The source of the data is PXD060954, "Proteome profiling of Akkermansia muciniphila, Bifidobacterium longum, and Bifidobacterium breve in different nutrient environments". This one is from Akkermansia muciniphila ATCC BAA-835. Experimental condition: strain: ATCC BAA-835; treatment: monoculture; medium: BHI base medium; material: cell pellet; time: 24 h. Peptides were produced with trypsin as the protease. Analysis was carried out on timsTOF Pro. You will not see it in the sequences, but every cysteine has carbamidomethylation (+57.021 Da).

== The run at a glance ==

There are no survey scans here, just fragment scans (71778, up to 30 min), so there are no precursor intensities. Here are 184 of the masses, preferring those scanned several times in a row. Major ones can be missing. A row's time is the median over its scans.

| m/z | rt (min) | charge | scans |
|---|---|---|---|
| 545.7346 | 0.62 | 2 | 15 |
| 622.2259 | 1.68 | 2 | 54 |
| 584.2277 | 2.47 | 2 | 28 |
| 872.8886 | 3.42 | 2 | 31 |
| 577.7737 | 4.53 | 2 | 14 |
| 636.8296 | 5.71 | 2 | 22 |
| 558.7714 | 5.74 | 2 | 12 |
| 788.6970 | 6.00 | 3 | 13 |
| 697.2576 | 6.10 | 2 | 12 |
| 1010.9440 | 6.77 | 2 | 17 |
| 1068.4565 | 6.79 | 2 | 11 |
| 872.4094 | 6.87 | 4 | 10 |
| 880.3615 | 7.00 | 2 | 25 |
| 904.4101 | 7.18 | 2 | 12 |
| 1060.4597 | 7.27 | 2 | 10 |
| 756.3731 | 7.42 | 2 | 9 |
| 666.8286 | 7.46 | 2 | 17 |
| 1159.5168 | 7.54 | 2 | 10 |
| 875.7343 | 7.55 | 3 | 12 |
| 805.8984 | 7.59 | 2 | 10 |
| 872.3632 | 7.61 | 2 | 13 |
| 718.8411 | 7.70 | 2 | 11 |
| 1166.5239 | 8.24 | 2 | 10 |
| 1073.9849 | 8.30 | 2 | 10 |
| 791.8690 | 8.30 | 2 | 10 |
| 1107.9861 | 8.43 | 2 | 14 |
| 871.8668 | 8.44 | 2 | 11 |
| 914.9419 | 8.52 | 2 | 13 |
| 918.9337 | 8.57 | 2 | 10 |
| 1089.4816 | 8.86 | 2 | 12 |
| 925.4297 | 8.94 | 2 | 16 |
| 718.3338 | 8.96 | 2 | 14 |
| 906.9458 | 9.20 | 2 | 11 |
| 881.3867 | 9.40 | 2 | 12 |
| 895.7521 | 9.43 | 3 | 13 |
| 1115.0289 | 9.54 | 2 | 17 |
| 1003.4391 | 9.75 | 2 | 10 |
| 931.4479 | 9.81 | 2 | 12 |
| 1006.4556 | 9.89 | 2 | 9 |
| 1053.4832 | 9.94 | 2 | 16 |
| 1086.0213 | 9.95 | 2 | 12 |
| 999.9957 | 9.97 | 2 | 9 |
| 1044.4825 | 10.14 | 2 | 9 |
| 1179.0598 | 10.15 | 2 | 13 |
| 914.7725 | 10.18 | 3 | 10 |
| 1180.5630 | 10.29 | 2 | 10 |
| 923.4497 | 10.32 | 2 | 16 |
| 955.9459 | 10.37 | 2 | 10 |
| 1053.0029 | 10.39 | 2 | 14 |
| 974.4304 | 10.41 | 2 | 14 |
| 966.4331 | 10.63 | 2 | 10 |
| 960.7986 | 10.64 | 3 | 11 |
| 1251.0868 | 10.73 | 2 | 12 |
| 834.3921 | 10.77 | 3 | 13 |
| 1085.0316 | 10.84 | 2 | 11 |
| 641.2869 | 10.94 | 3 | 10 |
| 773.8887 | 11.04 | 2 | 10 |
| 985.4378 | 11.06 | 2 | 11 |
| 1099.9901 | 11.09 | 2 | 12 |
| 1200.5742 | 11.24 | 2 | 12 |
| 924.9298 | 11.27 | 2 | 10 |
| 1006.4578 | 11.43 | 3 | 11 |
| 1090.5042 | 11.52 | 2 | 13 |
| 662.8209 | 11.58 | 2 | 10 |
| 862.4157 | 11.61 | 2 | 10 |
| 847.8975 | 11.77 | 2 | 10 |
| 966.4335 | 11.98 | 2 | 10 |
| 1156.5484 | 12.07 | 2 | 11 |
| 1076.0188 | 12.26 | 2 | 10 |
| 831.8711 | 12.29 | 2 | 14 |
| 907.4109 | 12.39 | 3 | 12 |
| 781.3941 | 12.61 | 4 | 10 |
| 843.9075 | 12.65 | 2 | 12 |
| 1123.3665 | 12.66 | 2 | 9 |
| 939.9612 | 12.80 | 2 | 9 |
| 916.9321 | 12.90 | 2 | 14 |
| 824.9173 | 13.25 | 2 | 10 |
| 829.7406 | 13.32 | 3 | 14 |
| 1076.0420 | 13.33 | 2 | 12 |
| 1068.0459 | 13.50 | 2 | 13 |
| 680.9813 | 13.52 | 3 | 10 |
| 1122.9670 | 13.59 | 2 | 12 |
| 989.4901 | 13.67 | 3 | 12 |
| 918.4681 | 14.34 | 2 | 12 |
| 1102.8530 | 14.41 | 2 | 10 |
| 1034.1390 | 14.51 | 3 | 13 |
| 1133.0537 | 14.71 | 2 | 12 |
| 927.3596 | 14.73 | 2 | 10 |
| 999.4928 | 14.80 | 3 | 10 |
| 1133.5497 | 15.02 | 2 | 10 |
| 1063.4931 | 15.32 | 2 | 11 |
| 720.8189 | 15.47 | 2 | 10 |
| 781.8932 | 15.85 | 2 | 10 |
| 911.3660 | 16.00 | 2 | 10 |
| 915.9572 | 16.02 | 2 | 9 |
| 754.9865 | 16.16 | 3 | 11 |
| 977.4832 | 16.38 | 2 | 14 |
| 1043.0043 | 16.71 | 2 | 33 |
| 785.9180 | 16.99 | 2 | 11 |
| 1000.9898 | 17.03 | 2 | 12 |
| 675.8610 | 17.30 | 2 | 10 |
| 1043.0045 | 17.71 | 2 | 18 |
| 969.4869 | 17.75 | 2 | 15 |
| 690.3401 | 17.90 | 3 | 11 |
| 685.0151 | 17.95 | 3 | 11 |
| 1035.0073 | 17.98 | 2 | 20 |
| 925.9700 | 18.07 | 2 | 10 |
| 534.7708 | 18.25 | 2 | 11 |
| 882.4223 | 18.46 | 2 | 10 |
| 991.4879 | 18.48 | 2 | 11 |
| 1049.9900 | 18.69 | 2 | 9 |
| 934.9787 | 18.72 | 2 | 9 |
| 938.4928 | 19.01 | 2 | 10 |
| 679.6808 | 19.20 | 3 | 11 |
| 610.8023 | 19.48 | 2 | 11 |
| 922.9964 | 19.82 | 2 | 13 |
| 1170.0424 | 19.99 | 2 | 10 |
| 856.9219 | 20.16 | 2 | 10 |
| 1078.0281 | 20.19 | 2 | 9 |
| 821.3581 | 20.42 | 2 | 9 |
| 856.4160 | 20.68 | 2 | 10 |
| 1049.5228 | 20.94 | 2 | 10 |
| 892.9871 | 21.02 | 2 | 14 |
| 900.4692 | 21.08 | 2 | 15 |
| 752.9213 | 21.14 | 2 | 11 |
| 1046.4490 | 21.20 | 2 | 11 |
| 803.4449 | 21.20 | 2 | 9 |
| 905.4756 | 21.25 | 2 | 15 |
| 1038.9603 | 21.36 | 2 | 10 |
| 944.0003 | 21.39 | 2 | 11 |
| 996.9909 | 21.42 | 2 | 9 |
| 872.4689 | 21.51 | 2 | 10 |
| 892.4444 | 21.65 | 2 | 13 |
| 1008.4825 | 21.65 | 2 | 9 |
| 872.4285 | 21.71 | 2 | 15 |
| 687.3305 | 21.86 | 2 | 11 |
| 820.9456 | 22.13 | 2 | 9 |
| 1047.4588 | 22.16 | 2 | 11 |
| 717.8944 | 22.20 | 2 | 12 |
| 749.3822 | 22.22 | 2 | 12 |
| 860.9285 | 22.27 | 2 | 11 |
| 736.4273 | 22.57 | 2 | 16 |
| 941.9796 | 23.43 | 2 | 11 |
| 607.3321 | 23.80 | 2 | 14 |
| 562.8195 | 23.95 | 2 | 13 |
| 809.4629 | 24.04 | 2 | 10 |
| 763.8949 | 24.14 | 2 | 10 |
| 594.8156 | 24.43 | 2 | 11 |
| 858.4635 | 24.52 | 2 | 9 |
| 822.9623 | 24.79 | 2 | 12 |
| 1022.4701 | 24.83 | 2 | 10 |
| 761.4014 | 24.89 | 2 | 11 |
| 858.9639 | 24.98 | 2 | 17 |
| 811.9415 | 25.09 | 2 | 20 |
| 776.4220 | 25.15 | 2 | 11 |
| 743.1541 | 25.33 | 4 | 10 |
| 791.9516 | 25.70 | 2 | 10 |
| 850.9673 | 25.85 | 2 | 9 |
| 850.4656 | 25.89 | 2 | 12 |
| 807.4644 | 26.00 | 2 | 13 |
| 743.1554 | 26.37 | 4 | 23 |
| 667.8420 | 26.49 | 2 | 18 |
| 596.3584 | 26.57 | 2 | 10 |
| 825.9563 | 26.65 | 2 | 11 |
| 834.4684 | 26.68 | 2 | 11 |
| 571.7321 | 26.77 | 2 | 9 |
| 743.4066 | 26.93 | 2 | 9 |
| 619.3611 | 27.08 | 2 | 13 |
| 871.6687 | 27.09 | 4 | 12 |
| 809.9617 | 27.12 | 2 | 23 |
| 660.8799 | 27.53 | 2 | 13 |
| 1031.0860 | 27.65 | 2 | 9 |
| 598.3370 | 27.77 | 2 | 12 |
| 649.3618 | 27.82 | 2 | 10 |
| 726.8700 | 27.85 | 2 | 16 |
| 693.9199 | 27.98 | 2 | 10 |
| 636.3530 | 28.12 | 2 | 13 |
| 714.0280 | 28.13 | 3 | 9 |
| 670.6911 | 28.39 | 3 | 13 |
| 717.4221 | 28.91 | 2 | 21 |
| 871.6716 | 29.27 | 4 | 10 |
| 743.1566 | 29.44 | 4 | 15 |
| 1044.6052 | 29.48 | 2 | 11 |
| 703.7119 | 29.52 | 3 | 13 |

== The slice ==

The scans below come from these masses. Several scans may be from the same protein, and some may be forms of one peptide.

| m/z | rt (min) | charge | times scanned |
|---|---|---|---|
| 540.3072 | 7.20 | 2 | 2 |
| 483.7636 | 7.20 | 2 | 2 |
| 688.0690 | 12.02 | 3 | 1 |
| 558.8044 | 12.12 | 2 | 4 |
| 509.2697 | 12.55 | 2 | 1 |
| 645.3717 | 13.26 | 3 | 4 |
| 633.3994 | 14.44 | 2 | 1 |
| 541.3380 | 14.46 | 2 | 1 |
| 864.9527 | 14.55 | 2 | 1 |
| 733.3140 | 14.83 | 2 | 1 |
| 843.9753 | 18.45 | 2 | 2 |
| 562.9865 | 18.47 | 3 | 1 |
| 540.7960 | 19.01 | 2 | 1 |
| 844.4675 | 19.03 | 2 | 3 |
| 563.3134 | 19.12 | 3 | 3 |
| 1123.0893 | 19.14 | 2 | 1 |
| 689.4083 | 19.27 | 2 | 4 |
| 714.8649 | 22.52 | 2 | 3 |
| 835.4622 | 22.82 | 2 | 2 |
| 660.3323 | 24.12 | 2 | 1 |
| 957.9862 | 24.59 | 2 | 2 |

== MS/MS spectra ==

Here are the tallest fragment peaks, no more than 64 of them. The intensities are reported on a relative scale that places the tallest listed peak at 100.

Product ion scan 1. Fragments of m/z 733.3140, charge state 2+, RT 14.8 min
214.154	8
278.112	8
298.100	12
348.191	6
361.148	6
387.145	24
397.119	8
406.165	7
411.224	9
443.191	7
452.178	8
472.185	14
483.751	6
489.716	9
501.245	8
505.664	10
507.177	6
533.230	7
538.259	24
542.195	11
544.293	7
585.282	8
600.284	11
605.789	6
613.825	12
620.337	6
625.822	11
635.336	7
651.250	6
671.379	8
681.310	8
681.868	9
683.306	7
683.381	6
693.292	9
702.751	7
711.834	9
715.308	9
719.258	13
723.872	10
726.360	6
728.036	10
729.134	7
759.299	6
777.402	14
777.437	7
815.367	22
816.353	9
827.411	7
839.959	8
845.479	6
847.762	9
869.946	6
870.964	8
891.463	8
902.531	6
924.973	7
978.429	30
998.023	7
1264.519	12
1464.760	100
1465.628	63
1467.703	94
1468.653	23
Putative IDs:
#1 EADATYNYFDTR (fairly high)
Protein: MscS Mechanosensitive ion channel (Amuc_1887, B2UN90)
Identified fragments:
214.154	8 ?
278.112	8 ?
298.100	12 b3-H2O
348.191	6 ?
361.148	6 ?
387.145	24 b4
397.119	8 ?
406.165	7 ?
411.224	9 ?
443.191	7 ?
452.178	8 ?
472.185	14 ?
483.751	6 ?
489.716	9 y7^2
501.245	8 ?
505.664	10 ?
507.177	6 ?
533.230	7 ?
538.259	24 y4
542.195	11 ?
544.293	7 ?
585.282	8 ?
600.284	11 ?
605.789	6 ?
613.825	12 ?
620.337	6 ?
625.822	11 ?
635.336	7 ?
651.250	6 b6
671.379	8 ?
681.310	8 ?
681.868	9 ?
683.306	7 y5-H2O
683.381	6 ?
693.292	9 ?
702.751	7 ?
711.834	9 ?
715.308	9 ?
719.258	13 ?
723.872	10 ?
726.360	6 ?
728.036	10 ?
729.134	7 ?
759.299	6 ?
777.402	14 ?
777.437	7 ?
815.367	22 y6
816.353	9 ?
827.411	7 ?
839.959	8 ?
845.479	6 ?
847.762	9 ?
869.946	6 ?
870.964	8 ?
891.463	8 ?
902.531	6 ?
924.973	7 ?
978.429	30 y7
998.023	7 ?
1264.519	12 ?
1464.760	100 ?
1465.628	63 ?
1467.703	94 ?
1468.653	23 ?

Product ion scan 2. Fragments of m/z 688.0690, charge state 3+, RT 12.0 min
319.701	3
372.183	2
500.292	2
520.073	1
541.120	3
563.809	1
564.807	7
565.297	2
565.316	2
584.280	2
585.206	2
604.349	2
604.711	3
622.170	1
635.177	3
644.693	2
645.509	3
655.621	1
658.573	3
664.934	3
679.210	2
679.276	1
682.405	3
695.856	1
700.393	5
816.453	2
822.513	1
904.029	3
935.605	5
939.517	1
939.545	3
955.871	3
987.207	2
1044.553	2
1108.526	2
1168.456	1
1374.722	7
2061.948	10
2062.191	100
Putative IDs:
#1 LAAVTRPLLPSKDPAQEKK (fairly high)
Protein: Uncharacterized protein (Amuc_0464, B2UNJ0)
Identified fragments:
319.701	3 ?
372.183	2 ?
500.292	2 ?
520.073	1 ?
541.120	3 ?
563.809	1 ?
564.807	7 ?
565.297	2 ?
565.316	2 ?
584.280	2 ?
585.206	2 ?
604.349	2 ?
604.711	3 ?
622.170	1 ?
635.177	3 ?
644.693	2 ?
645.509	3 ?
655.621	1 ?
658.573	3 ?
664.934	3 ?
679.210	2 ?
679.276	1 ?
682.405	3 precursor-NH3^3
695.856	1 ?
700.393	5 y6
816.453	2 ?
822.513	1 b8
904.029	3 y16^2
935.605	5 b9
939.517	1 ?
939.545	3 y17^2
955.871	3 ?
987.207	2 ?
1044.553	2 ?
1108.526	2 ?
1168.456	1 ?
1374.722	7 ?
2061.948	10 ?
2062.191	100 precursor

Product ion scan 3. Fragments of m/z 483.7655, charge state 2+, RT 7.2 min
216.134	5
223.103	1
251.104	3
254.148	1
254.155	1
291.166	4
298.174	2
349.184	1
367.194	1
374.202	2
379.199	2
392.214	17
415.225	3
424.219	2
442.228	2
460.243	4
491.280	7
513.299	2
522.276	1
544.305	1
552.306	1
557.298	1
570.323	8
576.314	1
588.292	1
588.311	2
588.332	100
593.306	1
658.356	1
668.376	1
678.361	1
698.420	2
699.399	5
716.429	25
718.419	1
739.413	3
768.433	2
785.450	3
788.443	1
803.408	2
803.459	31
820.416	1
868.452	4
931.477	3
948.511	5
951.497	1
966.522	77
Putative IDs:
#1 YSKPVTSGK (high)
Protein: Uncharacterized protein (Amuc_0464, B2UNJ0)
Identified fragments:
216.134	5 internal-SK
223.103	1 a2
251.104	3 b2
254.148	1 ?
254.155	1 ?
291.166	4 y3
298.174	2 internal-PVT
349.184	1 ?
367.194	1 ?
374.202	2 y4-H2O
379.199	2 b3
392.214	17 y4
415.225	3 ?
424.219	2 ?
442.228	2 internal-PVTSG
460.243	4 ?
491.280	7 y5
513.299	2 ?
522.276	1 ?
544.305	1 ?
552.306	1 ?
557.298	1 b5-H2O
570.323	8 y6-H2O
576.314	1 ?
588.292	1 ?
588.311	2 ?
588.332	100 y6
593.306	1 ?
658.356	1 b6-H2O
668.376	1 ?
678.361	1 ?
698.420	2 y7-H2O
699.399	5 y7-NH3
716.429	25 y7
718.419	1 ?
739.413	3 ?
768.433	2 ?
785.450	3 y8-H2O
788.443	1 ?
803.408	2 ?
803.459	31 y8
820.416	1 b8
868.452	4 ?
931.477	3 ?
948.511	5 ?
951.497	1 ?
966.522	77 precursor

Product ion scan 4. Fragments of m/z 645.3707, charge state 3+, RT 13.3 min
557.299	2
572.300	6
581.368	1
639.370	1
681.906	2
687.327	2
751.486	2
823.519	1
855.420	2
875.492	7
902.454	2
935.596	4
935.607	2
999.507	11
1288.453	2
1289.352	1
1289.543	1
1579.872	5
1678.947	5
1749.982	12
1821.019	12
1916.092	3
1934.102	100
Compared with scan 2, this peptide measures about 128.09 Da lighter. Recurring here: scan 2's b9. Moved by the same mass, divided by the ion's charge: scan 2's y6 to 572.300 (y5 here), y17^2 to 875.492 (y16^2 here).
Putative IDs:
#1 LAAVTRPLLPSKDPAQEK (fairly high)
Protein: Uncharacterized protein (Amuc_0464, B2UNJ0)
Identified fragments:
557.299	2 ?
572.300	6 y5
581.368	1 ?
639.370	1 precursor-H2O^3
681.906	2 b13^2
687.327	2 y6
751.486	2 ?
823.519	1 ?
855.420	2 ?
875.492	7 y16^2
902.454	2 y8
935.596	4 ?
935.607	2 b9
999.507	11 y9
1288.453	2 ?
1289.352	1 ?
1289.543	1 ?
1579.872	5 y14
1678.947	5 y15
1749.982	12 y16
1821.019	12 y17
1916.092	3 ?
1934.102	100 precursor

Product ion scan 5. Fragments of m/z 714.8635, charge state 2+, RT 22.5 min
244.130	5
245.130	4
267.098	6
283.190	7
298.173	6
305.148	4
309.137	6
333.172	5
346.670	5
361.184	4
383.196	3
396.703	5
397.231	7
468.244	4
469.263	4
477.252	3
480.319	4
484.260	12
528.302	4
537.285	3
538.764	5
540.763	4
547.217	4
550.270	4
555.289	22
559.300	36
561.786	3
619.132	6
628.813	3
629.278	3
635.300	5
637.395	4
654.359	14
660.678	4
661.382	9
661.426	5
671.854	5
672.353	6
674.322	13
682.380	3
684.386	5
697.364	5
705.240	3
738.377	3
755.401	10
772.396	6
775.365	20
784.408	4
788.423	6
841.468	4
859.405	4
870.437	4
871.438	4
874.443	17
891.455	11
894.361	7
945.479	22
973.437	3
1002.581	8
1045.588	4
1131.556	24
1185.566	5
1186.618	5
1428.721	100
Putative IDs:
#1 SPLWAVTDPWTR (high)
Protein: Monogalactosyldiacylglycerol synthase (Amuc_0973, B2UQS0)
Identified fragments:
244.130	5 ?
245.130	4 ?
267.098	6 ?
283.190	7 ?
298.173	6 b3
305.148	4 ?
309.137	6 ?
333.172	5 ?
346.670	5 ?
361.184	4 ?
383.196	3 ?
396.703	5 ?
397.231	7 ?
468.244	4 ?
469.263	4 ?
477.252	3 ?
480.319	4 ?
484.260	12 b4
528.302	4 ?
537.285	3 b5-H2O
538.764	5 ?
540.763	4 ?
547.217	4 ?
550.270	4 ?
555.289	22 b5
559.300	36 y4
561.786	3 ?
619.132	6 ?
628.813	3 ?
629.278	3 ?
635.300	5 ?
637.395	4 ?
654.359	14 b6
660.678	4 ?
661.382	9 ?
661.426	5 ?
671.854	5 ?
672.353	6 ?
674.322	13 y5
682.380	3 ?
684.386	5 ?
697.364	5 ?
705.240	3 ?
738.377	3 ?
755.401	10 b7
772.396	6 ?
775.365	20 y6
784.408	4 ?
788.423	6 ?
841.468	4 ?
859.405	4 ?
870.437	4 b8
871.438	4 b8 M+1
874.443	17 y7
891.455	11 ?
894.361	7 ?
945.479	22 y8
973.437	3 ?
1002.581	8 ?
1045.588	4 ?
1131.556	24 y9
1185.566	5 ?
1186.618	5 ?
1428.721	100 precursor

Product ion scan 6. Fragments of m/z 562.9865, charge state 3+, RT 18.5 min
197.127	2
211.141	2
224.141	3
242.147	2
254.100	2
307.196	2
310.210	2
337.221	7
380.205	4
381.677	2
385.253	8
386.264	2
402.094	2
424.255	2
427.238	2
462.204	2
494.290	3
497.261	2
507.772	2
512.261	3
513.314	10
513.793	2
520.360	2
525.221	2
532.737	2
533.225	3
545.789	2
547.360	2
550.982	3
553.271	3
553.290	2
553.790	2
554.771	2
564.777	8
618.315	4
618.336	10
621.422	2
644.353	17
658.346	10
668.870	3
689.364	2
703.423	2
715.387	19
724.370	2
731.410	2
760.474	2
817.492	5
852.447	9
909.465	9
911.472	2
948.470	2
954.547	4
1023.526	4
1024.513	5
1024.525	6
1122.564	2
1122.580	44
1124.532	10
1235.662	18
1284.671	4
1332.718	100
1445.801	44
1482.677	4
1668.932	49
Putative IDs:
#1 QILPIVNGHAMQPLR (high)
Protein: Uncharacterized protein (Amuc_0464, B2UNJ0)
Identified fragments:
197.127	2 ?
211.141	2 internal-LP
224.141	3 b2-H2O
242.147	2 b2
254.100	2 ?
307.196	2 ?
310.210	2 internal-PIV
337.221	7 b3-H2O
380.205	4 ?
381.677	2 ?
385.253	8 y3
386.264	2 ?
402.094	2 ?
424.255	2 internal-PIVN
427.238	2 ?
462.204	2 ?
494.290	3 ?
497.261	2 ?
507.772	2 ?
512.261	3 y9^2
513.314	10 y4
513.793	2 b10-NH3^2
520.360	2 ?
525.221	2 ?
532.737	2 ?
533.225	3 ?
545.789	2 ?
547.360	2 b5-H2O
550.982	3 ?
553.271	3 ?
553.290	2 ?
553.790	2 ?
554.771	2 ?
564.777	8 ?
618.315	4 ?
618.336	10 y11^2
621.422	2 ?
644.353	17 y5
658.346	10 y12-NH3^2
668.870	3 ?
689.364	2 ?
703.423	2 ?
715.387	19 y6
724.370	2 ?
731.410	2 ?
760.474	2 b7-H2O
817.492	5 b8-H2O
852.447	9 y7
909.465	9 y8
911.472	2 ?
948.470	2 ?
954.547	4 b9-H2O
1023.526	4 ?
1024.513	5 ?
1024.525	6 ?
1122.564	2 ?
1122.580	44 y10
1124.532	10 ?
1235.662	18 y11
1284.671	4 b12-H2O
1332.718	100 y12
1445.801	44 y13
1482.677	4 ?
1668.932	49 ?

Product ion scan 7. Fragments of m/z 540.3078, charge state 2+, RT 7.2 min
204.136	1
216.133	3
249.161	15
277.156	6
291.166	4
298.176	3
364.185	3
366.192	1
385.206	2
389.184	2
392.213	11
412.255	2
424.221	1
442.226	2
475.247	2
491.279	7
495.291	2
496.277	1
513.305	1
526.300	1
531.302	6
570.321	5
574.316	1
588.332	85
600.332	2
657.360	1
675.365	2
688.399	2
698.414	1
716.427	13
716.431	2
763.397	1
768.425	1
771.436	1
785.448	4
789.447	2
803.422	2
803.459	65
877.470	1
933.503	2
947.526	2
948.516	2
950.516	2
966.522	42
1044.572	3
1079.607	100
Compared with scan 3, this peptide measures about 113.08 Da heavier. The peaks in common include that scan's y3, y4, y5, y6, y7 and y8. Moved by the same mass: scan 3's b2 to 364.185 (b3 here), b8 to 933.503 (b9 here).
Putative IDs:
#1 LYSKPVTSGK (high)
Protein: Uncharacterized protein (Amuc_0464, B2UNJ0)
Identified fragments:
204.136	1 y2
216.133	3 internal-SK
249.161	15 a2
277.156	6 b2
291.166	4 y3
298.176	3 internal-PVT
364.185	3 b3
366.192	1 ?
385.206	2 internal-PVTS
389.184	2 ?
392.213	11 y4
412.255	2 internal-SKPV
424.221	1 ?
442.226	2 internal-PVTSG
475.247	2 b4-NH3
491.279	7 y5
495.291	2 ?
496.277	1 ?
513.305	1 ?
526.300	1 ?
531.302	6 precursor-H2O^2
570.321	5 y6-H2O
574.316	1 ?
588.332	85 y6
600.332	2 ?
657.360	1 ?
675.365	2 ?
688.399	2 b6
698.414	1 y7-H2O
716.427	13 ?
716.431	2 y7
763.397	1 ?
768.425	1 ?
771.436	1 b7-H2O
785.448	4 y8-H2O
789.447	2 b7
803.422	2 ?
803.459	65 y8
877.470	1 ?
933.503	2 b9
947.526	2 ?
948.516	2 y9-H2O
950.516	2 ?
966.522	42 y9
1044.572	3 ?
1079.607	100 precursor

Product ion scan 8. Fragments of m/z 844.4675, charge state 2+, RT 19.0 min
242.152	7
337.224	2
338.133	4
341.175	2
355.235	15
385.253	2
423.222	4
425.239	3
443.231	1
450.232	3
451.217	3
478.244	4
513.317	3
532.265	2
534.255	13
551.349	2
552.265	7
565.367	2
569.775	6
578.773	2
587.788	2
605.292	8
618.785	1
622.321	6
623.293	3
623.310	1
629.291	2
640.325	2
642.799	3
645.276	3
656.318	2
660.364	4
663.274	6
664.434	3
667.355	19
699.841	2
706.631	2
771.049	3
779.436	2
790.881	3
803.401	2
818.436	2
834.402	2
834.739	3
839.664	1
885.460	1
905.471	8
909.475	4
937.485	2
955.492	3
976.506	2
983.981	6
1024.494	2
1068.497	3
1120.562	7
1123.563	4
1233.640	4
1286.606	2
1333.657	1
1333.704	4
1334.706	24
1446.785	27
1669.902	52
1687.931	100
Against scan 6, the neutral mass is about 0.98 Da heavier. Shared peaks include scan 6's b2, y3, y4 and y8. Moved by the same mass: scan 6's y10 to 1123.563, y12 to 1333.704, y13 to 1446.785.
Putative IDs:
#1 QILPIVN[+0.9840]GHAMQPLR (high)
Protein: Uncharacterized protein (Amuc_0464, B2UNJ0)
Identified fragments:
242.152	7 b2
337.224	2 b3-H2O
338.133	4 ?
341.175	2 ?
355.235	15 b3
385.253	2 y3
423.222	4 ?
425.239	3 internal-PIVN[+0.9840]
443.231	1 ?
450.232	3 ?
451.217	3 ?
478.244	4 ?
513.317	3 y4
532.265	2 ?
534.255	13 ?
551.349	2 ?
552.265	7 ?
565.367	2 b5
569.775	6 ?
578.773	2 ?
587.788	2 ?
605.292	8 ?
618.785	1 ?
622.321	6 ?
623.293	3 ?
623.310	1 ?
629.291	2 ?
640.325	2 ?
642.799	3 ?
645.276	3 ?
656.318	2 ?
660.364	4 ?
663.274	6 ?
664.434	3 b6
667.355	19 y12^2
699.841	2 ?
706.631	2 ?
771.049	3 ?
779.436	2 ?
790.881	3 ?
803.401	2 ?
818.436	2 ?
834.402	2 ?
834.739	3 ?
839.664	1 ?
885.460	1 ?
905.471	8 ?
909.475	4 y8
937.485	2 ?
955.492	3 ?
976.506	2 ?
983.981	6 ?
1024.494	2 y9
1068.497	3 ?
1120.562	7 ?
1123.563	4 y10
1233.640	4 ?
1286.606	2 ?
1333.657	1 ?
1333.704	4 y12
1334.706	24 ?
1446.785	27 y13
1669.902	52 ?
1687.931	100 precursor

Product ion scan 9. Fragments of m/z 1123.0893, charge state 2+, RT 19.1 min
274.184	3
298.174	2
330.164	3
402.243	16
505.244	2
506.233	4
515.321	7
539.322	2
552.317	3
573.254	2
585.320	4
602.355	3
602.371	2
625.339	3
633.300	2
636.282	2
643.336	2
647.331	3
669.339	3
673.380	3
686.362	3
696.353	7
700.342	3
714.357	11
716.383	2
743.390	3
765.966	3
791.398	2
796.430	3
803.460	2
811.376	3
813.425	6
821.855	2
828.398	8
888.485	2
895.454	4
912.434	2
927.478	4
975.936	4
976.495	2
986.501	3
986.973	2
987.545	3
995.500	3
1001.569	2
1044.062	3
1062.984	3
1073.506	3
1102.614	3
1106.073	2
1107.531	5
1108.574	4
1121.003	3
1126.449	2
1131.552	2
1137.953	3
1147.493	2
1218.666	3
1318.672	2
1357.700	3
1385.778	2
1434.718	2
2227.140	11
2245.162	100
Putative IDs:
#1 LAASLEEVNTDTLSQASLVQR (high)
Protein: MscS Mechanosensitive ion channel (Amuc_1887, B2UN90)
Identified fragments:
274.184	3 ?
298.174	2 ?
330.164	3 internal-SLE
402.243	16 y3
505.244	2 ?
506.233	4 ?
515.321	7 y4
539.322	2 ?
552.317	3 ?
573.254	2 ?
585.320	4 b6
602.355	3 y5
602.371	2 ?
625.339	3 ?
633.300	2 ?
636.282	2 ?
643.336	2 ?
647.331	3 ?
669.339	3 ?
673.380	3 ?
686.362	3 ?
696.353	7 b7-H2O
700.342	3 ?
714.357	11 b7
716.383	2 ?
743.390	3 ?
765.966	3 ?
791.398	2 ?
796.430	3 ?
803.460	2 ?
811.376	3 ?
813.425	6 b8
821.855	2 ?
828.398	8 ?
888.485	2 y8
895.454	4 y16^2
912.434	2 ?
927.478	4 b9
975.936	4 ?
976.495	2 ?
986.501	3 y18-H2O^2
986.973	2 y18-NH3^2
987.545	3 ?
995.500	3 y18^2
1001.569	2 y9
1044.062	3 ?
1062.984	3 ?
1073.506	3 ?
1102.614	3 y10
1106.073	2 ?
1107.531	5 ?
1108.574	4 ?
1121.003	3 ?
1126.449	2 ?
1131.552	2 ?
1137.953	3 ?
1147.493	2 ?
1218.666	3 ?
1318.672	2 y12
1357.700	3 b13
1385.778	2 ?
1434.718	2 ?
2227.140	11 ?
2245.162	100 precursor

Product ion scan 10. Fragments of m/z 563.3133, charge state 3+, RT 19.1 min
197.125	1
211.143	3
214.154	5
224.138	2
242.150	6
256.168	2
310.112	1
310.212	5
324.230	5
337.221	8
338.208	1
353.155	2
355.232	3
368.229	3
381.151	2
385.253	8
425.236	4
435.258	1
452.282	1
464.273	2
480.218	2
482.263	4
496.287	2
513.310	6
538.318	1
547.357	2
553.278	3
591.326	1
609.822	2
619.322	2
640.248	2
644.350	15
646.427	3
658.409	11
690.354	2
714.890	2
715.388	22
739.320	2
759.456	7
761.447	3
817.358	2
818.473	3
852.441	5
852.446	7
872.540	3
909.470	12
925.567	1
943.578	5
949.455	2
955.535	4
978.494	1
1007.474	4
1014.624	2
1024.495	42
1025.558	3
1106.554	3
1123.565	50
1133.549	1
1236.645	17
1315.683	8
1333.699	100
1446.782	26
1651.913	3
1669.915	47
Same neutral mass as scan 8, at another charge and at about the same time. Shared peaks include scan 8's b3, y3, y4, y8, y9, y10, y12 and y13.
Putative IDs:
#1 QILPIVN[+0.9840]GHAMQPLR (high)
Protein: Uncharacterized protein (Amuc_0464, B2UNJ0)
Identified fragments:
197.125	1 ?
211.143	3 internal-LP
214.154	5 a2
224.138	2 b2-H2O
242.150	6 b2
256.168	2 ?
310.112	1 internal-N[+0.9840]GH
310.212	5 internal-PIV
324.230	5 ?
337.221	8 b3-H2O
338.208	1 b3-NH3
353.155	2 ?
355.232	3 b3
368.229	3 y3-NH3
381.151	2 internal-N[+0.9840]GHA
385.253	8 y3
425.236	4 internal-PIVN[+0.9840]
435.258	1 b4-NH3
452.282	1 b4
464.273	2 ?
480.218	2 ?
482.263	4 ?
496.287	2 y4-NH3
513.310	6 y4
538.318	1 ?
547.357	2 b5-H2O
553.278	3 ?
591.326	1 ?
609.822	2 ?
619.322	2 ?
640.248	2 ?
644.350	15 y5
646.427	3 b6-H2O
658.409	11 ?
690.354	2 ?
714.890	2 ?
715.388	22 y6
739.320	2 ?
759.456	7 ?
761.447	3 b7-H2O
817.358	2 ?
818.473	3 b8-H2O
852.441	5 ?
852.446	7 y7
872.540	3 ?
909.470	12 y8
925.567	1 ?
943.578	5 ?
949.455	2 ?
955.535	4 b9-H2O
978.494	1 ?
1007.474	4 y9-NH3
1014.624	2 ?
1024.495	42 y9
1025.558	3 ?
1106.554	3 ?
1123.565	50 y10
1133.549	1 ?
1236.645	17 y11
1315.683	8 ?
1333.699	100 y12
1446.782	26 y13
1651.913	3 ?
1669.915	47 ?

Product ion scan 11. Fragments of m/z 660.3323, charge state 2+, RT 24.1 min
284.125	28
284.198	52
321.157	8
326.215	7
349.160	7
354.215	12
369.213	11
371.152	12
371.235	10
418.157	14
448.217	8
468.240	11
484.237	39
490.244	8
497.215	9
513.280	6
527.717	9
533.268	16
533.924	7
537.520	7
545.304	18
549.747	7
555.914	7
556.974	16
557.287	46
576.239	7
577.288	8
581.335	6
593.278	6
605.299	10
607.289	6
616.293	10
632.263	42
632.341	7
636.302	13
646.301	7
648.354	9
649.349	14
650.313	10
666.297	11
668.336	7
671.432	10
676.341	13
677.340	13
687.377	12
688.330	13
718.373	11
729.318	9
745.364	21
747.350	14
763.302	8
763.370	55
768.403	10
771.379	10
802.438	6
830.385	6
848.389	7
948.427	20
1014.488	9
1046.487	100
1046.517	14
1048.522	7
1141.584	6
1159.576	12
Putative IDs:
#1 LAVMGGFSPADLAA (medium)
Protein: Uncharacterized protein (Amuc_0464, B2UNJ0), if the peptide is right
Identified fragments:
284.125	28 ?
284.198	52 b3
321.157	8 ?
326.215	7 ?
349.160	7 ?
354.215	12 ?
369.213	11 ?
371.152	12 internal-SPAD
371.235	10 ?
418.157	14 ?
448.217	8 ?
468.240	11 internal-PADLA
484.237	39 ?
490.244	8 ?
497.215	9 ?
513.280	6 ?
527.717	9 ?
533.268	16 ?
533.924	7 ?
537.520	7 ?
545.304	18 ?
549.747	7 ?
555.914	7 ?
556.974	16 ?
557.287	46 y6
576.239	7 ?
577.288	8 ?
581.335	6 ?
593.278	6 ?
605.299	10 ?
607.289	6 ?
616.293	10 ?
632.263	42 ?
632.341	7 ?
636.302	13 ?
646.301	7 ?
648.354	9 ?
649.349	14 ?
650.313	10 ?
666.297	11 ?
668.336	7 ?
671.432	10 ?
676.341	13 b7
677.340	13 ?
687.377	12 ?
688.330	13 ?
718.373	11 ?
729.318	9 ?
745.364	21 b8-H2O
747.350	14 ?
763.302	8 ?
763.370	55 b8
768.403	10 ?
771.379	10 ?
802.438	6 ?
830.385	6 y9-H2O
848.389	7 ?
948.427	20 ?
1014.488	9 ?
1046.487	100 b11
1046.517	14 ?
1048.522	7 ?
1141.584	6 ?
1159.576	12 b12

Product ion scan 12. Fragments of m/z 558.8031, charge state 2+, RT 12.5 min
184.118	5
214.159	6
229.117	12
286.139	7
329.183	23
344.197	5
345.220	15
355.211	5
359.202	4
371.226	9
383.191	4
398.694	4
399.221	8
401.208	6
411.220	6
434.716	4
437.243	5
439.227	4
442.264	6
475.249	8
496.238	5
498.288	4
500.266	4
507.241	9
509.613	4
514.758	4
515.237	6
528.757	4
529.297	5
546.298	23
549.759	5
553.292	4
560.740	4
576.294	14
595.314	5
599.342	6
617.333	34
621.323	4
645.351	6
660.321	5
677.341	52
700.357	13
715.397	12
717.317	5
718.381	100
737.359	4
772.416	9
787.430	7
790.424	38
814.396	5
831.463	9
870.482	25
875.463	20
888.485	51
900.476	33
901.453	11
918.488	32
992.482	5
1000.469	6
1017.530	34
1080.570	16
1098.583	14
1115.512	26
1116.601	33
Putative IDs:
#1 VEGITASNLGR (high)
Protein: Uncharacterized protein (Amuc_0464, B2UNJ0)
Identified fragments:
184.118	5 ?
214.159	6 ?
229.117	12 b2
286.139	7 b3
329.183	23 ?
344.197	5 ?
345.220	15 y3
355.211	5 ?
359.202	4 ?
371.226	9 a4
383.191	4 ?
398.694	4 ?
399.221	8 b4
401.208	6 ?
411.220	6 ?
434.716	4 ?
437.243	5 ?
439.227	4 ?
442.264	6 ?
475.249	8 ?
496.238	5 ?
498.288	4 ?
500.266	4 b5
507.241	9 ?
509.613	4 ?
514.758	4 ?
515.237	6 ?
528.757	4 ?
529.297	5 ?
546.298	23 y5
549.759	5 ?
553.292	4 b6-H2O
560.740	4 ?
576.294	14 ?
595.314	5 ?
599.342	6 ?
617.333	34 y6
621.323	4 ?
645.351	6 ?
660.321	5 ?
677.341	52 ?
700.357	13 ?
715.397	12 ?
717.317	5 ?
718.381	100 y7
737.359	4 ?
772.416	9 ?
787.430	7 ?
790.424	38 ?
814.396	5 ?
831.463	9 y8
870.482	25 y9-H2O
875.463	20 ?
888.485	51 y9
900.476	33 ?
901.453	11 ?
918.488	32 ?
992.482	5 ?
1000.469	6 ?
1017.530	34 y10
1080.570	16 ?
1098.583	14 ?
1115.512	26 ?
1116.601	33 precursor

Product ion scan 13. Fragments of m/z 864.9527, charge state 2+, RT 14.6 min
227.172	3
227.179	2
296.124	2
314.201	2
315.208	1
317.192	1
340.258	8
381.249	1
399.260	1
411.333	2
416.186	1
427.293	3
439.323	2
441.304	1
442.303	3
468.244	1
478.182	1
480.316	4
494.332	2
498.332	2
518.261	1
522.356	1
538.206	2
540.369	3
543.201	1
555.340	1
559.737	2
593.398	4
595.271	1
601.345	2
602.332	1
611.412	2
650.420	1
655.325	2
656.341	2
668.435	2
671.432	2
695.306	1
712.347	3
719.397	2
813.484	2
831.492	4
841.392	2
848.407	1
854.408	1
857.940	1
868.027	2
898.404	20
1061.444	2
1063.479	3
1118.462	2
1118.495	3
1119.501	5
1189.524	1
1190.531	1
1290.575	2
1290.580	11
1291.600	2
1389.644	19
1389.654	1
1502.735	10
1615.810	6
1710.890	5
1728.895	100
Putative IDs:
#1 ILIVTAGYGEGHNSAAR (high)
Protein: Monogalactosyldiacylglycerol synthase (Amuc_0973, B2UQS0)
Identified fragments:
227.172	3 b2
227.179	2 ?
296.124	2 ?
314.201	2 ?
315.208	1 ?
317.192	1 y3
340.258	8 b3
381.249	1 ?
399.260	1 ?
411.333	2 a4
416.186	1 ?
427.293	3 internal-LIVT
439.323	2 b4
441.304	1 ?
442.303	3 ?
468.244	1 ?
478.182	1 ?
480.316	4 ?
494.332	2 ?
498.332	2 ?
518.261	1 y5
522.356	1 b5-H2O
538.206	2 ?
540.369	3 b5
543.201	1 ?
555.340	1 ?
559.737	2 ?
593.398	4 b6-H2O
595.271	1 y12^2
601.345	2 ?
602.332	1 ?
611.412	2 b6
650.420	1 b7-H2O
655.325	2 y6
656.341	2 ?
668.435	2 b7
671.432	2 ?
695.306	1 ?
712.347	3 y7
719.397	2 ?
813.484	2 b8-H2O
831.492	4 b8
841.392	2 y8
848.407	1 ?
854.408	1 ?
857.940	1 ?
868.027	2 ?
898.404	20 y9
1061.444	2 ?
1063.479	3 ?
1118.462	2 ?
1118.495	3 y11
1119.501	5 ?
1189.524	1 y12
1190.531	1 y12 M+1
1290.575	2 ?
1290.580	11 y13
1291.600	2 ?
1389.644	19 ?
1389.654	1 y14
1502.735	10 y15
1615.810	6 y16
1710.890	5 ?
1728.895	100 precursor

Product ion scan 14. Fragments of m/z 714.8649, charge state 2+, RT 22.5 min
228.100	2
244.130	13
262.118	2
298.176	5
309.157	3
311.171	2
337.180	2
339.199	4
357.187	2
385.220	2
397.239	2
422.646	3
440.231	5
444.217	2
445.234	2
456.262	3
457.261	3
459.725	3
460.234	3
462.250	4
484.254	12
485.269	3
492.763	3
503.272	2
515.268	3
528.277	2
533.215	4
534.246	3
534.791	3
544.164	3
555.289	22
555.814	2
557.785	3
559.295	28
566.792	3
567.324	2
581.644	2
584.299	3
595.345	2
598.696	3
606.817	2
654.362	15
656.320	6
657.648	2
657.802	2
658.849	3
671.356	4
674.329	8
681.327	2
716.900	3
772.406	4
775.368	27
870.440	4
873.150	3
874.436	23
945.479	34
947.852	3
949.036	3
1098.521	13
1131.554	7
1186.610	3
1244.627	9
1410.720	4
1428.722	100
The same precursor as scan 5 and at about the same time. Recurring here: scan 5's b6, b8, y4, y5, y6, y7, y8 and y9.
Putative IDs:
#1 SPLWAVTDPWTR (high)
Protein: Monogalactosyldiacylglycerol synthase (Amuc_0973, B2UQS0)
Identified fragments:
228.100	2 ?
244.130	13 ?
262.118	2 ?
298.176	5 b3
309.157	3 ?
311.171	2 ?
337.180	2 ?
339.199	4 ?
357.187	2 ?
385.220	2 ?
397.239	2 ?
422.646	3 ?
440.231	5 ?
444.217	2 ?
445.234	2 ?
456.262	3 a4
457.261	3 ?
459.725	3 ?
460.234	3 ?
462.250	4 y3
484.254	12 b4
485.269	3 ?
492.763	3 ?
503.272	2 ?
515.268	3 ?
528.277	2 ?
533.215	4 ?
534.246	3 ?
534.791	3 ?
544.164	3 ?
555.289	22 b5
555.814	2 ?
557.785	3 ?
559.295	28 y4
566.792	3 ?
567.324	2 ?
581.644	2 ?
584.299	3 ?
595.345	2 ?
598.696	3 ?
606.817	2 ?
654.362	15 b6
656.320	6 y5-H2O
657.648	2 ?
657.802	2 ?
658.849	3 ?
671.356	4 y11^2
674.329	8 y5
681.327	2 ?
716.900	3 ?
772.406	4 ?
775.368	27 y6
870.440	4 b8
873.150	3 ?
874.436	23 y7
945.479	34 y8
947.852	3 ?
949.036	3 ?
1098.521	13 ?
1131.554	7 y9
1186.610	3 ?
1244.627	9 y10
1410.720	4 ?
1428.722	100 precursor

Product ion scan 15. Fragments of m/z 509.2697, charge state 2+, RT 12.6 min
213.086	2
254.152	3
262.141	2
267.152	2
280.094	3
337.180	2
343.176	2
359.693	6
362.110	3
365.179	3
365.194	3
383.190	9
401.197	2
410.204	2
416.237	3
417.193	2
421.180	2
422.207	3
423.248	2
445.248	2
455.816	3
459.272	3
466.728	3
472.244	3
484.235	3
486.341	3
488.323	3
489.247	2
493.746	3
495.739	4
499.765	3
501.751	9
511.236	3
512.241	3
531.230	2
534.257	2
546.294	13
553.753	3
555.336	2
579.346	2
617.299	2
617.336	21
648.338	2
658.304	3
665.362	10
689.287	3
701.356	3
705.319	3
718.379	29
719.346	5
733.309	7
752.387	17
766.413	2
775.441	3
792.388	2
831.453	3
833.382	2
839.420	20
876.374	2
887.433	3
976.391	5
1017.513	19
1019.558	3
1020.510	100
Relative to scan 12, this peptide measures about 99.07 Da lighter. Shared peaks include that scan's y5, y6, y7 and y8. Shifted by that mass: that scan's b5 to 401.197 (b4 here).
Putative IDs:
#1 EGITASNLGR (high)
Protein: Uncharacterized protein (Amuc_0464, B2UNJ0)
Identified fragments:
213.086	2 ?
254.152	3 ?
262.141	2 ?
267.152	2 ?
280.094	3 ?
337.180	2 ?
343.176	2 ?
359.693	6 y7^2
362.110	3 ?
365.179	3 ?
365.194	3 ?
383.190	9 b4-H2O
401.197	2 b4
410.204	2 ?
416.237	3 y8^2
417.193	2 ?
421.180	2 ?
422.207	3 ?
423.248	2 ?
445.248	2 ?
455.816	3 ?
459.272	3 y4
466.728	3 ?
472.244	3 b5
484.235	3 ?
486.341	3 ?
488.323	3 ?
489.247	2 ?
493.746	3 ?
495.739	4 ?
499.765	3 ?
501.751	9 ?
511.236	3 ?
512.241	3 ?
531.230	2 ?
534.257	2 ?
546.294	13 y5
553.753	3 ?
555.336	2 ?
579.346	2 ?
617.299	2 ?
617.336	21 y6
648.338	2 ?
658.304	3 ?
665.362	10 ?
689.287	3 ?
701.356	3 y7-NH3
705.319	3 ?
718.379	29 y7
719.346	5 ?
733.309	7 ?
752.387	17 ?
766.413	2 ?
775.441	3 ?
792.388	2 ?
831.453	3 y8
833.382	2 ?
839.420	20 ?
876.374	2 ?
887.433	3 ?
976.391	5 ?
1017.513	19 ?
1019.558	3 ?
1020.510	100 ?

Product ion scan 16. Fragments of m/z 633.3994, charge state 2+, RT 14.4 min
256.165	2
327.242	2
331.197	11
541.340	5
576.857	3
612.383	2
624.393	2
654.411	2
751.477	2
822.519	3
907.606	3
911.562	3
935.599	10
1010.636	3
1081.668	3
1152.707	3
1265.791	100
Relative to scan 4, this peptide measures about 668.31 Da lighter. The peaks in common include scan 4's b9. Moved by the same mass, divided by the ion's charge: that scan's y9 to 331.197 (y3 here), y14 to 911.562 (y8 here), y15 to 1010.636 (y9 here), y16 to 1081.668 (y10 here), y16^2 to 541.340 (y10^2 here).
Putative IDs:
#1 LAAVTRPLLPSK (high)
Protein: Uncharacterized protein (Amuc_0464, B2UNJ0)
Identified fragments:
256.165	2 b3
327.242	2 ?
331.197	11 y3
541.340	5 y10^2
576.857	3 y11^2
612.383	2 b6
624.393	2 precursor-H2O^2
654.411	2 y6
751.477	2 ?
822.519	3 b8
907.606	3 a9
911.562	3 y8
935.599	10 b9
1010.636	3 y9
1081.668	3 y10
1152.707	3 y11
1265.791	100 precursor

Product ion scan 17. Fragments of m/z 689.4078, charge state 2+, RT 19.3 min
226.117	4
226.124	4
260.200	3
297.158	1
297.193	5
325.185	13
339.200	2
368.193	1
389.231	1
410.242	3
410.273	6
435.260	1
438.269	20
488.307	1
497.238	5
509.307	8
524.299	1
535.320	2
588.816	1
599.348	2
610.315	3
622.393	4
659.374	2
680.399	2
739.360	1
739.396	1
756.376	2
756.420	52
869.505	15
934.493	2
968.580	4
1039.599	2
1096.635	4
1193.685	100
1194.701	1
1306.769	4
Putative IDs: unknown

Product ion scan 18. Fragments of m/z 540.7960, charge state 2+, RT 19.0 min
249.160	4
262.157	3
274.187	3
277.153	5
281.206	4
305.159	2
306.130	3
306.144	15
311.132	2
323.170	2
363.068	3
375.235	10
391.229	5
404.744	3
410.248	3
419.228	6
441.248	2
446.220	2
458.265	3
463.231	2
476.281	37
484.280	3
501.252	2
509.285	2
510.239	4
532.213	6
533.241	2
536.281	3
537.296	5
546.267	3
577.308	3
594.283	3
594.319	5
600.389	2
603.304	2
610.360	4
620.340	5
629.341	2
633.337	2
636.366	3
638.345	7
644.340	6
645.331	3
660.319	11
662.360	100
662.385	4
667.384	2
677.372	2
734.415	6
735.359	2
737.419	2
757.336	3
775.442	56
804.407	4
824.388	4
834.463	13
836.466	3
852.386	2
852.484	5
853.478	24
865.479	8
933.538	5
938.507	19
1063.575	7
Putative IDs:
#1 AAYLWTISR (high)
Protein: Monogalactosyldiacylglycerol synthase (Amuc_0973, B2UQS0)
Identified fragments:
249.160	4 internal-YL-CO
262.157	3 ?
274.187	3 ?
277.153	5 internal-YL
281.206	4 ?
305.159	2 ?
306.130	3 ?
306.144	15 b3
311.132	2 ?
323.170	2 y5-NH3^2
363.068	3 ?
375.235	10 y3
391.229	5 ?
404.744	3 ?
410.248	3 ?
419.228	6 b4
441.248	2 ?
446.220	2 ?
458.265	3 ?
463.231	2 internal-YLW
476.281	37 y4
484.280	3 ?
501.252	2 ?
509.285	2 ?
510.239	4 ?
532.213	6 ?
533.241	2 ?
536.281	3 ?
537.296	5 ?
546.267	3 ?
577.308	3 ?
594.283	3 ?
594.319	5 ?
600.389	2 ?
603.304	2 ?
610.360	4 ?
620.340	5 ?
629.341	2 ?
633.337	2 ?
636.366	3 ?
638.345	7 ?
644.340	6 ?
645.331	3 y5-NH3
660.319	11 ?
662.360	100 y5
662.385	4 ?
667.384	2 ?
677.372	2 ?
734.415	6 ?
735.359	2 ?
737.419	2 ?
757.336	3 ?
775.442	56 y6
804.407	4 ?
824.388	4 ?
834.463	13 ?
836.466	3 ?
852.386	2 ?
852.484	5 ?
853.478	24 ?
865.479	8 ?
933.538	5 ?
938.507	19 y7
1063.575	7 ?

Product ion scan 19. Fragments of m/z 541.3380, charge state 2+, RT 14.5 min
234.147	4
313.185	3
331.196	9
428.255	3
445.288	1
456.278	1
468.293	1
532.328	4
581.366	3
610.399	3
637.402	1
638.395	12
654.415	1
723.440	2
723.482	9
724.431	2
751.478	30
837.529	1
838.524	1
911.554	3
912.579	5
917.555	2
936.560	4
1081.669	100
Relative to scan 16, this peptide measures about 184.12 Da lighter. Recurring here: that scan's y3, y6 and y8. Moved by the same mass: that scan's b6 to 428.255 (b4 here), b8 to 638.395 (b6 here), b9 to 751.478 (b7 here).
Putative IDs:
#1 AVTRPLLPSK (high)
Protein: Uncharacterized protein (Amuc_0464, B2UNJ0)
Identified fragments:
234.147	4 y2
313.185	3 y3-H2O
331.196	9 y3
428.255	3 b4
445.288	1 ?
456.278	1 ?
468.293	1 b9^2
532.328	4 precursor-H2O^2
581.366	3 ?
610.399	3 a6
637.402	1 y6-NH3
638.395	12 b6
654.415	1 y6
723.440	2 ?
723.482	9 a7
724.431	2 ?
751.478	30 b7
837.529	1 ?
838.524	1 ?
911.554	3 y8
912.579	5 ?
917.555	2 b9-H2O
936.560	4 ?
1081.669	100 precursor

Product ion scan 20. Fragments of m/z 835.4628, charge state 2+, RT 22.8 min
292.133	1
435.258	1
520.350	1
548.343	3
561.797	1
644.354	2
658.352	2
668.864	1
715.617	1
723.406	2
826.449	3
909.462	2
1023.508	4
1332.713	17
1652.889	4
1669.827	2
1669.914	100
Relative to scan 6, the neutral mass is about 17.03 Da lighter. Shared peaks include that scan's y5, y8 and y12.
Putative IDs:
#1 [-17.0265]-QILPIVNGHAMQPLR (high)
Protein: Uncharacterized protein (Amuc_0464, B2UNJ0)
Identified fragments:
292.133	1 ?
435.258	1 b4
520.350	1 a5
548.343	3 b5
561.797	1 y10^2
644.354	2 y5
658.352	2 y12-NH3^2
668.864	1 ?
715.617	1 ?
723.406	2 y13^2
826.449	3 precursor-H2O^2
909.462	2 y8
1023.508	4 y9
1332.713	17 y12
1652.889	4 ?
1669.827	2 ?
1669.914	100 precursor

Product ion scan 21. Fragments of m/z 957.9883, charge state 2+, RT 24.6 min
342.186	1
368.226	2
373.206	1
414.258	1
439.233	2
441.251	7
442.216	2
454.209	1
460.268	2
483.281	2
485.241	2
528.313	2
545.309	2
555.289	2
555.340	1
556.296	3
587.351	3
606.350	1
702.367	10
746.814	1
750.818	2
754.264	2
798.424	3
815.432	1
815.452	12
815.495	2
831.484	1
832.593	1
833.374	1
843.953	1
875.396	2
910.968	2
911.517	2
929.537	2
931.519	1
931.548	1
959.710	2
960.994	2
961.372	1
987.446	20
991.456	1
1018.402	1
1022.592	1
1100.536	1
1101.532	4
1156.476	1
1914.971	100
Putative IDs:
#1 PMLVNFLLPGQEEGNTR (high)
Protein: Monogalactosyldiacylglycerol synthase (Amuc_0973, B2UQS0)
Identified fragments:
342.186	1 b3
368.226	2 ?
373.206	1 ?
414.258	1 ?
439.233	2 ?
441.251	7 b4
442.216	2 ?
454.209	1 ?
460.268	2 ?
483.281	2 ?
485.241	2 ?
528.313	2 ?
545.309	2 ?
555.289	2 b5
555.340	1 ?
556.296	3 ?
587.351	3 ?
606.350	1 ?
702.367	10 b6
746.814	1 ?
750.818	2 ?
754.264	2 ?
798.424	3 b7-NH3
815.432	1 ?
815.452	12 b7
815.495	2 ?
831.484	1 ?
832.593	1 ?
833.374	1 y7
843.953	1 y15^2
875.396	2 ?
910.968	2 ?
911.517	2 b8-NH3
929.537	2 ?
931.519	1 ?
931.548	1 ?
959.710	2 ?
960.994	2 ?
961.372	1 ?
987.446	20 y9
991.456	1 ?
1018.402	1 ?
1022.592	1 ?
1100.536	1 y10
1101.532	4 ?
1156.476	1 ?
1914.971	100 precursor

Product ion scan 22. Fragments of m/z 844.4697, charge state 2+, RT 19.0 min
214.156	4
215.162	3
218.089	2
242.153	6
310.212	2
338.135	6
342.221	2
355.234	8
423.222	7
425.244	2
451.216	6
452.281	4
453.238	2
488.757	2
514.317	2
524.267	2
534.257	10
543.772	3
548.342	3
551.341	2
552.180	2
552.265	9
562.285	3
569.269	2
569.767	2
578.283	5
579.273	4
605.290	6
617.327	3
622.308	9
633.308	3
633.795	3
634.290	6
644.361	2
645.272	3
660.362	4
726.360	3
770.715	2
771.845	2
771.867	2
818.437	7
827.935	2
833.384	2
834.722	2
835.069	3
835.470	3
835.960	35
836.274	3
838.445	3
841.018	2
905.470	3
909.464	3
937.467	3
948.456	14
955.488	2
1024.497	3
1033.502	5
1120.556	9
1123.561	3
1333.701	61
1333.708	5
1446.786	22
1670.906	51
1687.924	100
Same precursor as scan 8 and at about the same time. The peaks in common include that scan's b2, b3, y8, y9, y10, y12 and y13.
Putative IDs:
#1 QILPIVN[+0.9840]GHAMQPLR (fairly high)
Protein: Uncharacterized protein (Amuc_0464, B2UNJ0)
Identified fragments:
214.156	4 a2
215.162	3 ?
218.089	2 ?
242.153	6 b2
310.212	2 internal-PIV
338.135	6 ?
342.221	2 ?
355.234	8 b3
423.222	7 ?
425.244	2 ?
451.216	6 ?
452.281	4 b4
453.238	2 ?
488.757	2 ?
514.317	2 ?
524.267	2 ?
534.257	10 ?
543.772	3 ?
548.342	3 b5-NH3
551.341	2 ?
552.180	2 ?
552.265	9 ?
562.285	3 y10^2
569.269	2 ?
569.767	2 ?
578.283	5 ?
579.273	4 ?
605.290	6 ?
617.327	3 ?
622.308	9 ?
633.308	3 ?
633.795	3 ?
634.290	6 ?
644.361	2 y5
645.272	3 ?
660.362	4 ?
726.360	3 ?
770.715	2 ?
771.845	2 ?
771.867	2 ?
818.437	7 ?
827.935	2 ?
833.384	2 ?
834.722	2 ?
835.069	3 ?
835.470	3 precursor-H2O^2
835.960	35 precursor-NH3^2
836.274	3 ?
838.445	3 ?
841.018	2 ?
905.470	3 ?
909.464	3 y8
937.467	3 ?
948.456	14 ?
955.488	2 ?
1024.497	3 y9
1033.502	5 ?
1120.556	9 ?
1123.561	3 y10
1333.701	61 y12
1333.708	5 ?
1446.786	22 y13
1670.906	51 ?
1687.924	100 precursor

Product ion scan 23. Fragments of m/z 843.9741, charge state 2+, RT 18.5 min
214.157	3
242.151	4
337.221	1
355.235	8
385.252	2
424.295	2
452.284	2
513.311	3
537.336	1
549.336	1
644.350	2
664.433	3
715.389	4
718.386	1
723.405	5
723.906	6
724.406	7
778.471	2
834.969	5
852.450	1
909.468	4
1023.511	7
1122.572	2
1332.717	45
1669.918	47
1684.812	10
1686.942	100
Same neutral mass as scan 6, at another charge and at about the same time. Recurring here: scan 6's y3, y4, y5, y6, y7, y8, y10 and y12.
Putative IDs:
#1 QILPIVNGHAMQPLR (high)
Protein: Uncharacterized protein (Amuc_0464, B2UNJ0)
Identified fragments:
214.157	3 a2
242.151	4 b2
337.221	1 b3-H2O
355.235	8 b3
385.252	2 y3
424.295	2 ?
452.284	2 b4
513.311	3 y4
537.336	1 ?
549.336	1 ?
644.350	2 y5
664.433	3 b6
715.389	4 y6
718.386	1 ?
723.405	5 y13^2
723.906	6 y13^2 M+1
724.406	7 y13^2 M+2
778.471	2 b7
834.969	5 precursor-H2O^2
852.450	1 y7
909.468	4 y8
1023.511	7 y9
1122.572	2 y10
1332.717	45 y12
1669.918	47 ?
1684.812	10 ?
1686.942	100 precursor

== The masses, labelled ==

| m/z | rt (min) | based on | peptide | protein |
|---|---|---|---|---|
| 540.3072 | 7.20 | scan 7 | LYSKPVTSGK | Uncharacterized protein (B2UNJ0) |
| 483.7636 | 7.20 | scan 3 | YSKPVTSGK | Uncharacterized protein (B2UNJ0) |
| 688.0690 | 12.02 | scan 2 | LAAVTRPLLPSKDPAQEKK | Uncharacterized protein (B2UNJ0) |
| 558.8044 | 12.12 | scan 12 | VEGITASNLGR | Uncharacterized protein (B2UNJ0) |
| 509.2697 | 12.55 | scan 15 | EGITASNLGR | Uncharacterized protein (B2UNJ0) |
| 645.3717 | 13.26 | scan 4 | LAAVTRPLLPSKDPAQEK | Uncharacterized protein (B2UNJ0) |
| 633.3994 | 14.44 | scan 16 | LAAVTRPLLPSK | Uncharacterized protein (B2UNJ0) |
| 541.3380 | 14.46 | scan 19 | AVTRPLLPSK | Uncharacterized protein (B2UNJ0) |
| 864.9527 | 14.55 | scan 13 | ILIVTAGYGEGHNSAAR | Monogalactosyldiacylglycerol synthase (B2UQS0) |
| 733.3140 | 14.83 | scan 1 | EADATYNYFDTR | MscS Mechanosensitive ion channel (B2UN90) |
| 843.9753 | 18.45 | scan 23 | QILPIVNGHAMQPLR | Uncharacterized protein (B2UNJ0) |
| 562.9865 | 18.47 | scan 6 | QILPIVNGHAMQPLR | Uncharacterized protein (B2UNJ0) |
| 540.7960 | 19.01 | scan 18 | AAYLWTISR | Monogalactosyldiacylglycerol synthase (B2UQS0) |
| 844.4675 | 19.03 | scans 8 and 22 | QILPIVN[+0.9840]GHAMQPLR | Uncharacterized protein (B2UNJ0) |
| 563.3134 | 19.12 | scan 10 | QILPIVN[+0.9840]GHAMQPLR | Uncharacterized protein (B2UNJ0) |
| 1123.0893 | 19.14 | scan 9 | LAASLEEVNTDTLSQASLVQR | MscS Mechanosensitive ion channel (B2UN90) |
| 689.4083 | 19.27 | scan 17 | unlabelled | - |
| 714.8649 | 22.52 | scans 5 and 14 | SPLWAVTDPWTR | Monogalactosyldiacylglycerol synthase (B2UQS0) |
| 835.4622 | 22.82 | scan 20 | [-17.0265]-QILPIVNGHAMQPLR | Uncharacterized protein (B2UNJ0) |
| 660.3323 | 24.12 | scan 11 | LAVMGGFSPADLAA (uncertain) | Uncharacterized protein (B2UNJ0), if the peptide is right |
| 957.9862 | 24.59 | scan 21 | PMLVNFLLPGQEEGNTR | Monogalactosyldiacylglycerol synthase (B2UQS0) |

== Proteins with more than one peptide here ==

- Scans 1 and 9: 2 peptides of MscS Mechanosensitive ion channel (Amuc_1887, B2UN90). These scans cover residues 90-101 and 158-178 of its 811 residues.
- Scans 2, 3, 4, 6, 7, 8, 10, 12, 15, 16, 19, 20, 22 and 23: 9 peptides of Uncharacterized protein (Amuc_0464, B2UNJ0). These scans cover residues 102-137 and 170-188 of its 209 residues. Scan 11 may belong here too.
- Scans 5, 13, 14, 18 and 21: 4 peptides of Monogalactosyldiacylglycerol synthase (Amuc_0973, B2UQS0). These scans cover residues 9-25, 56-64, 151-162 and 295-311 of its 375 residues.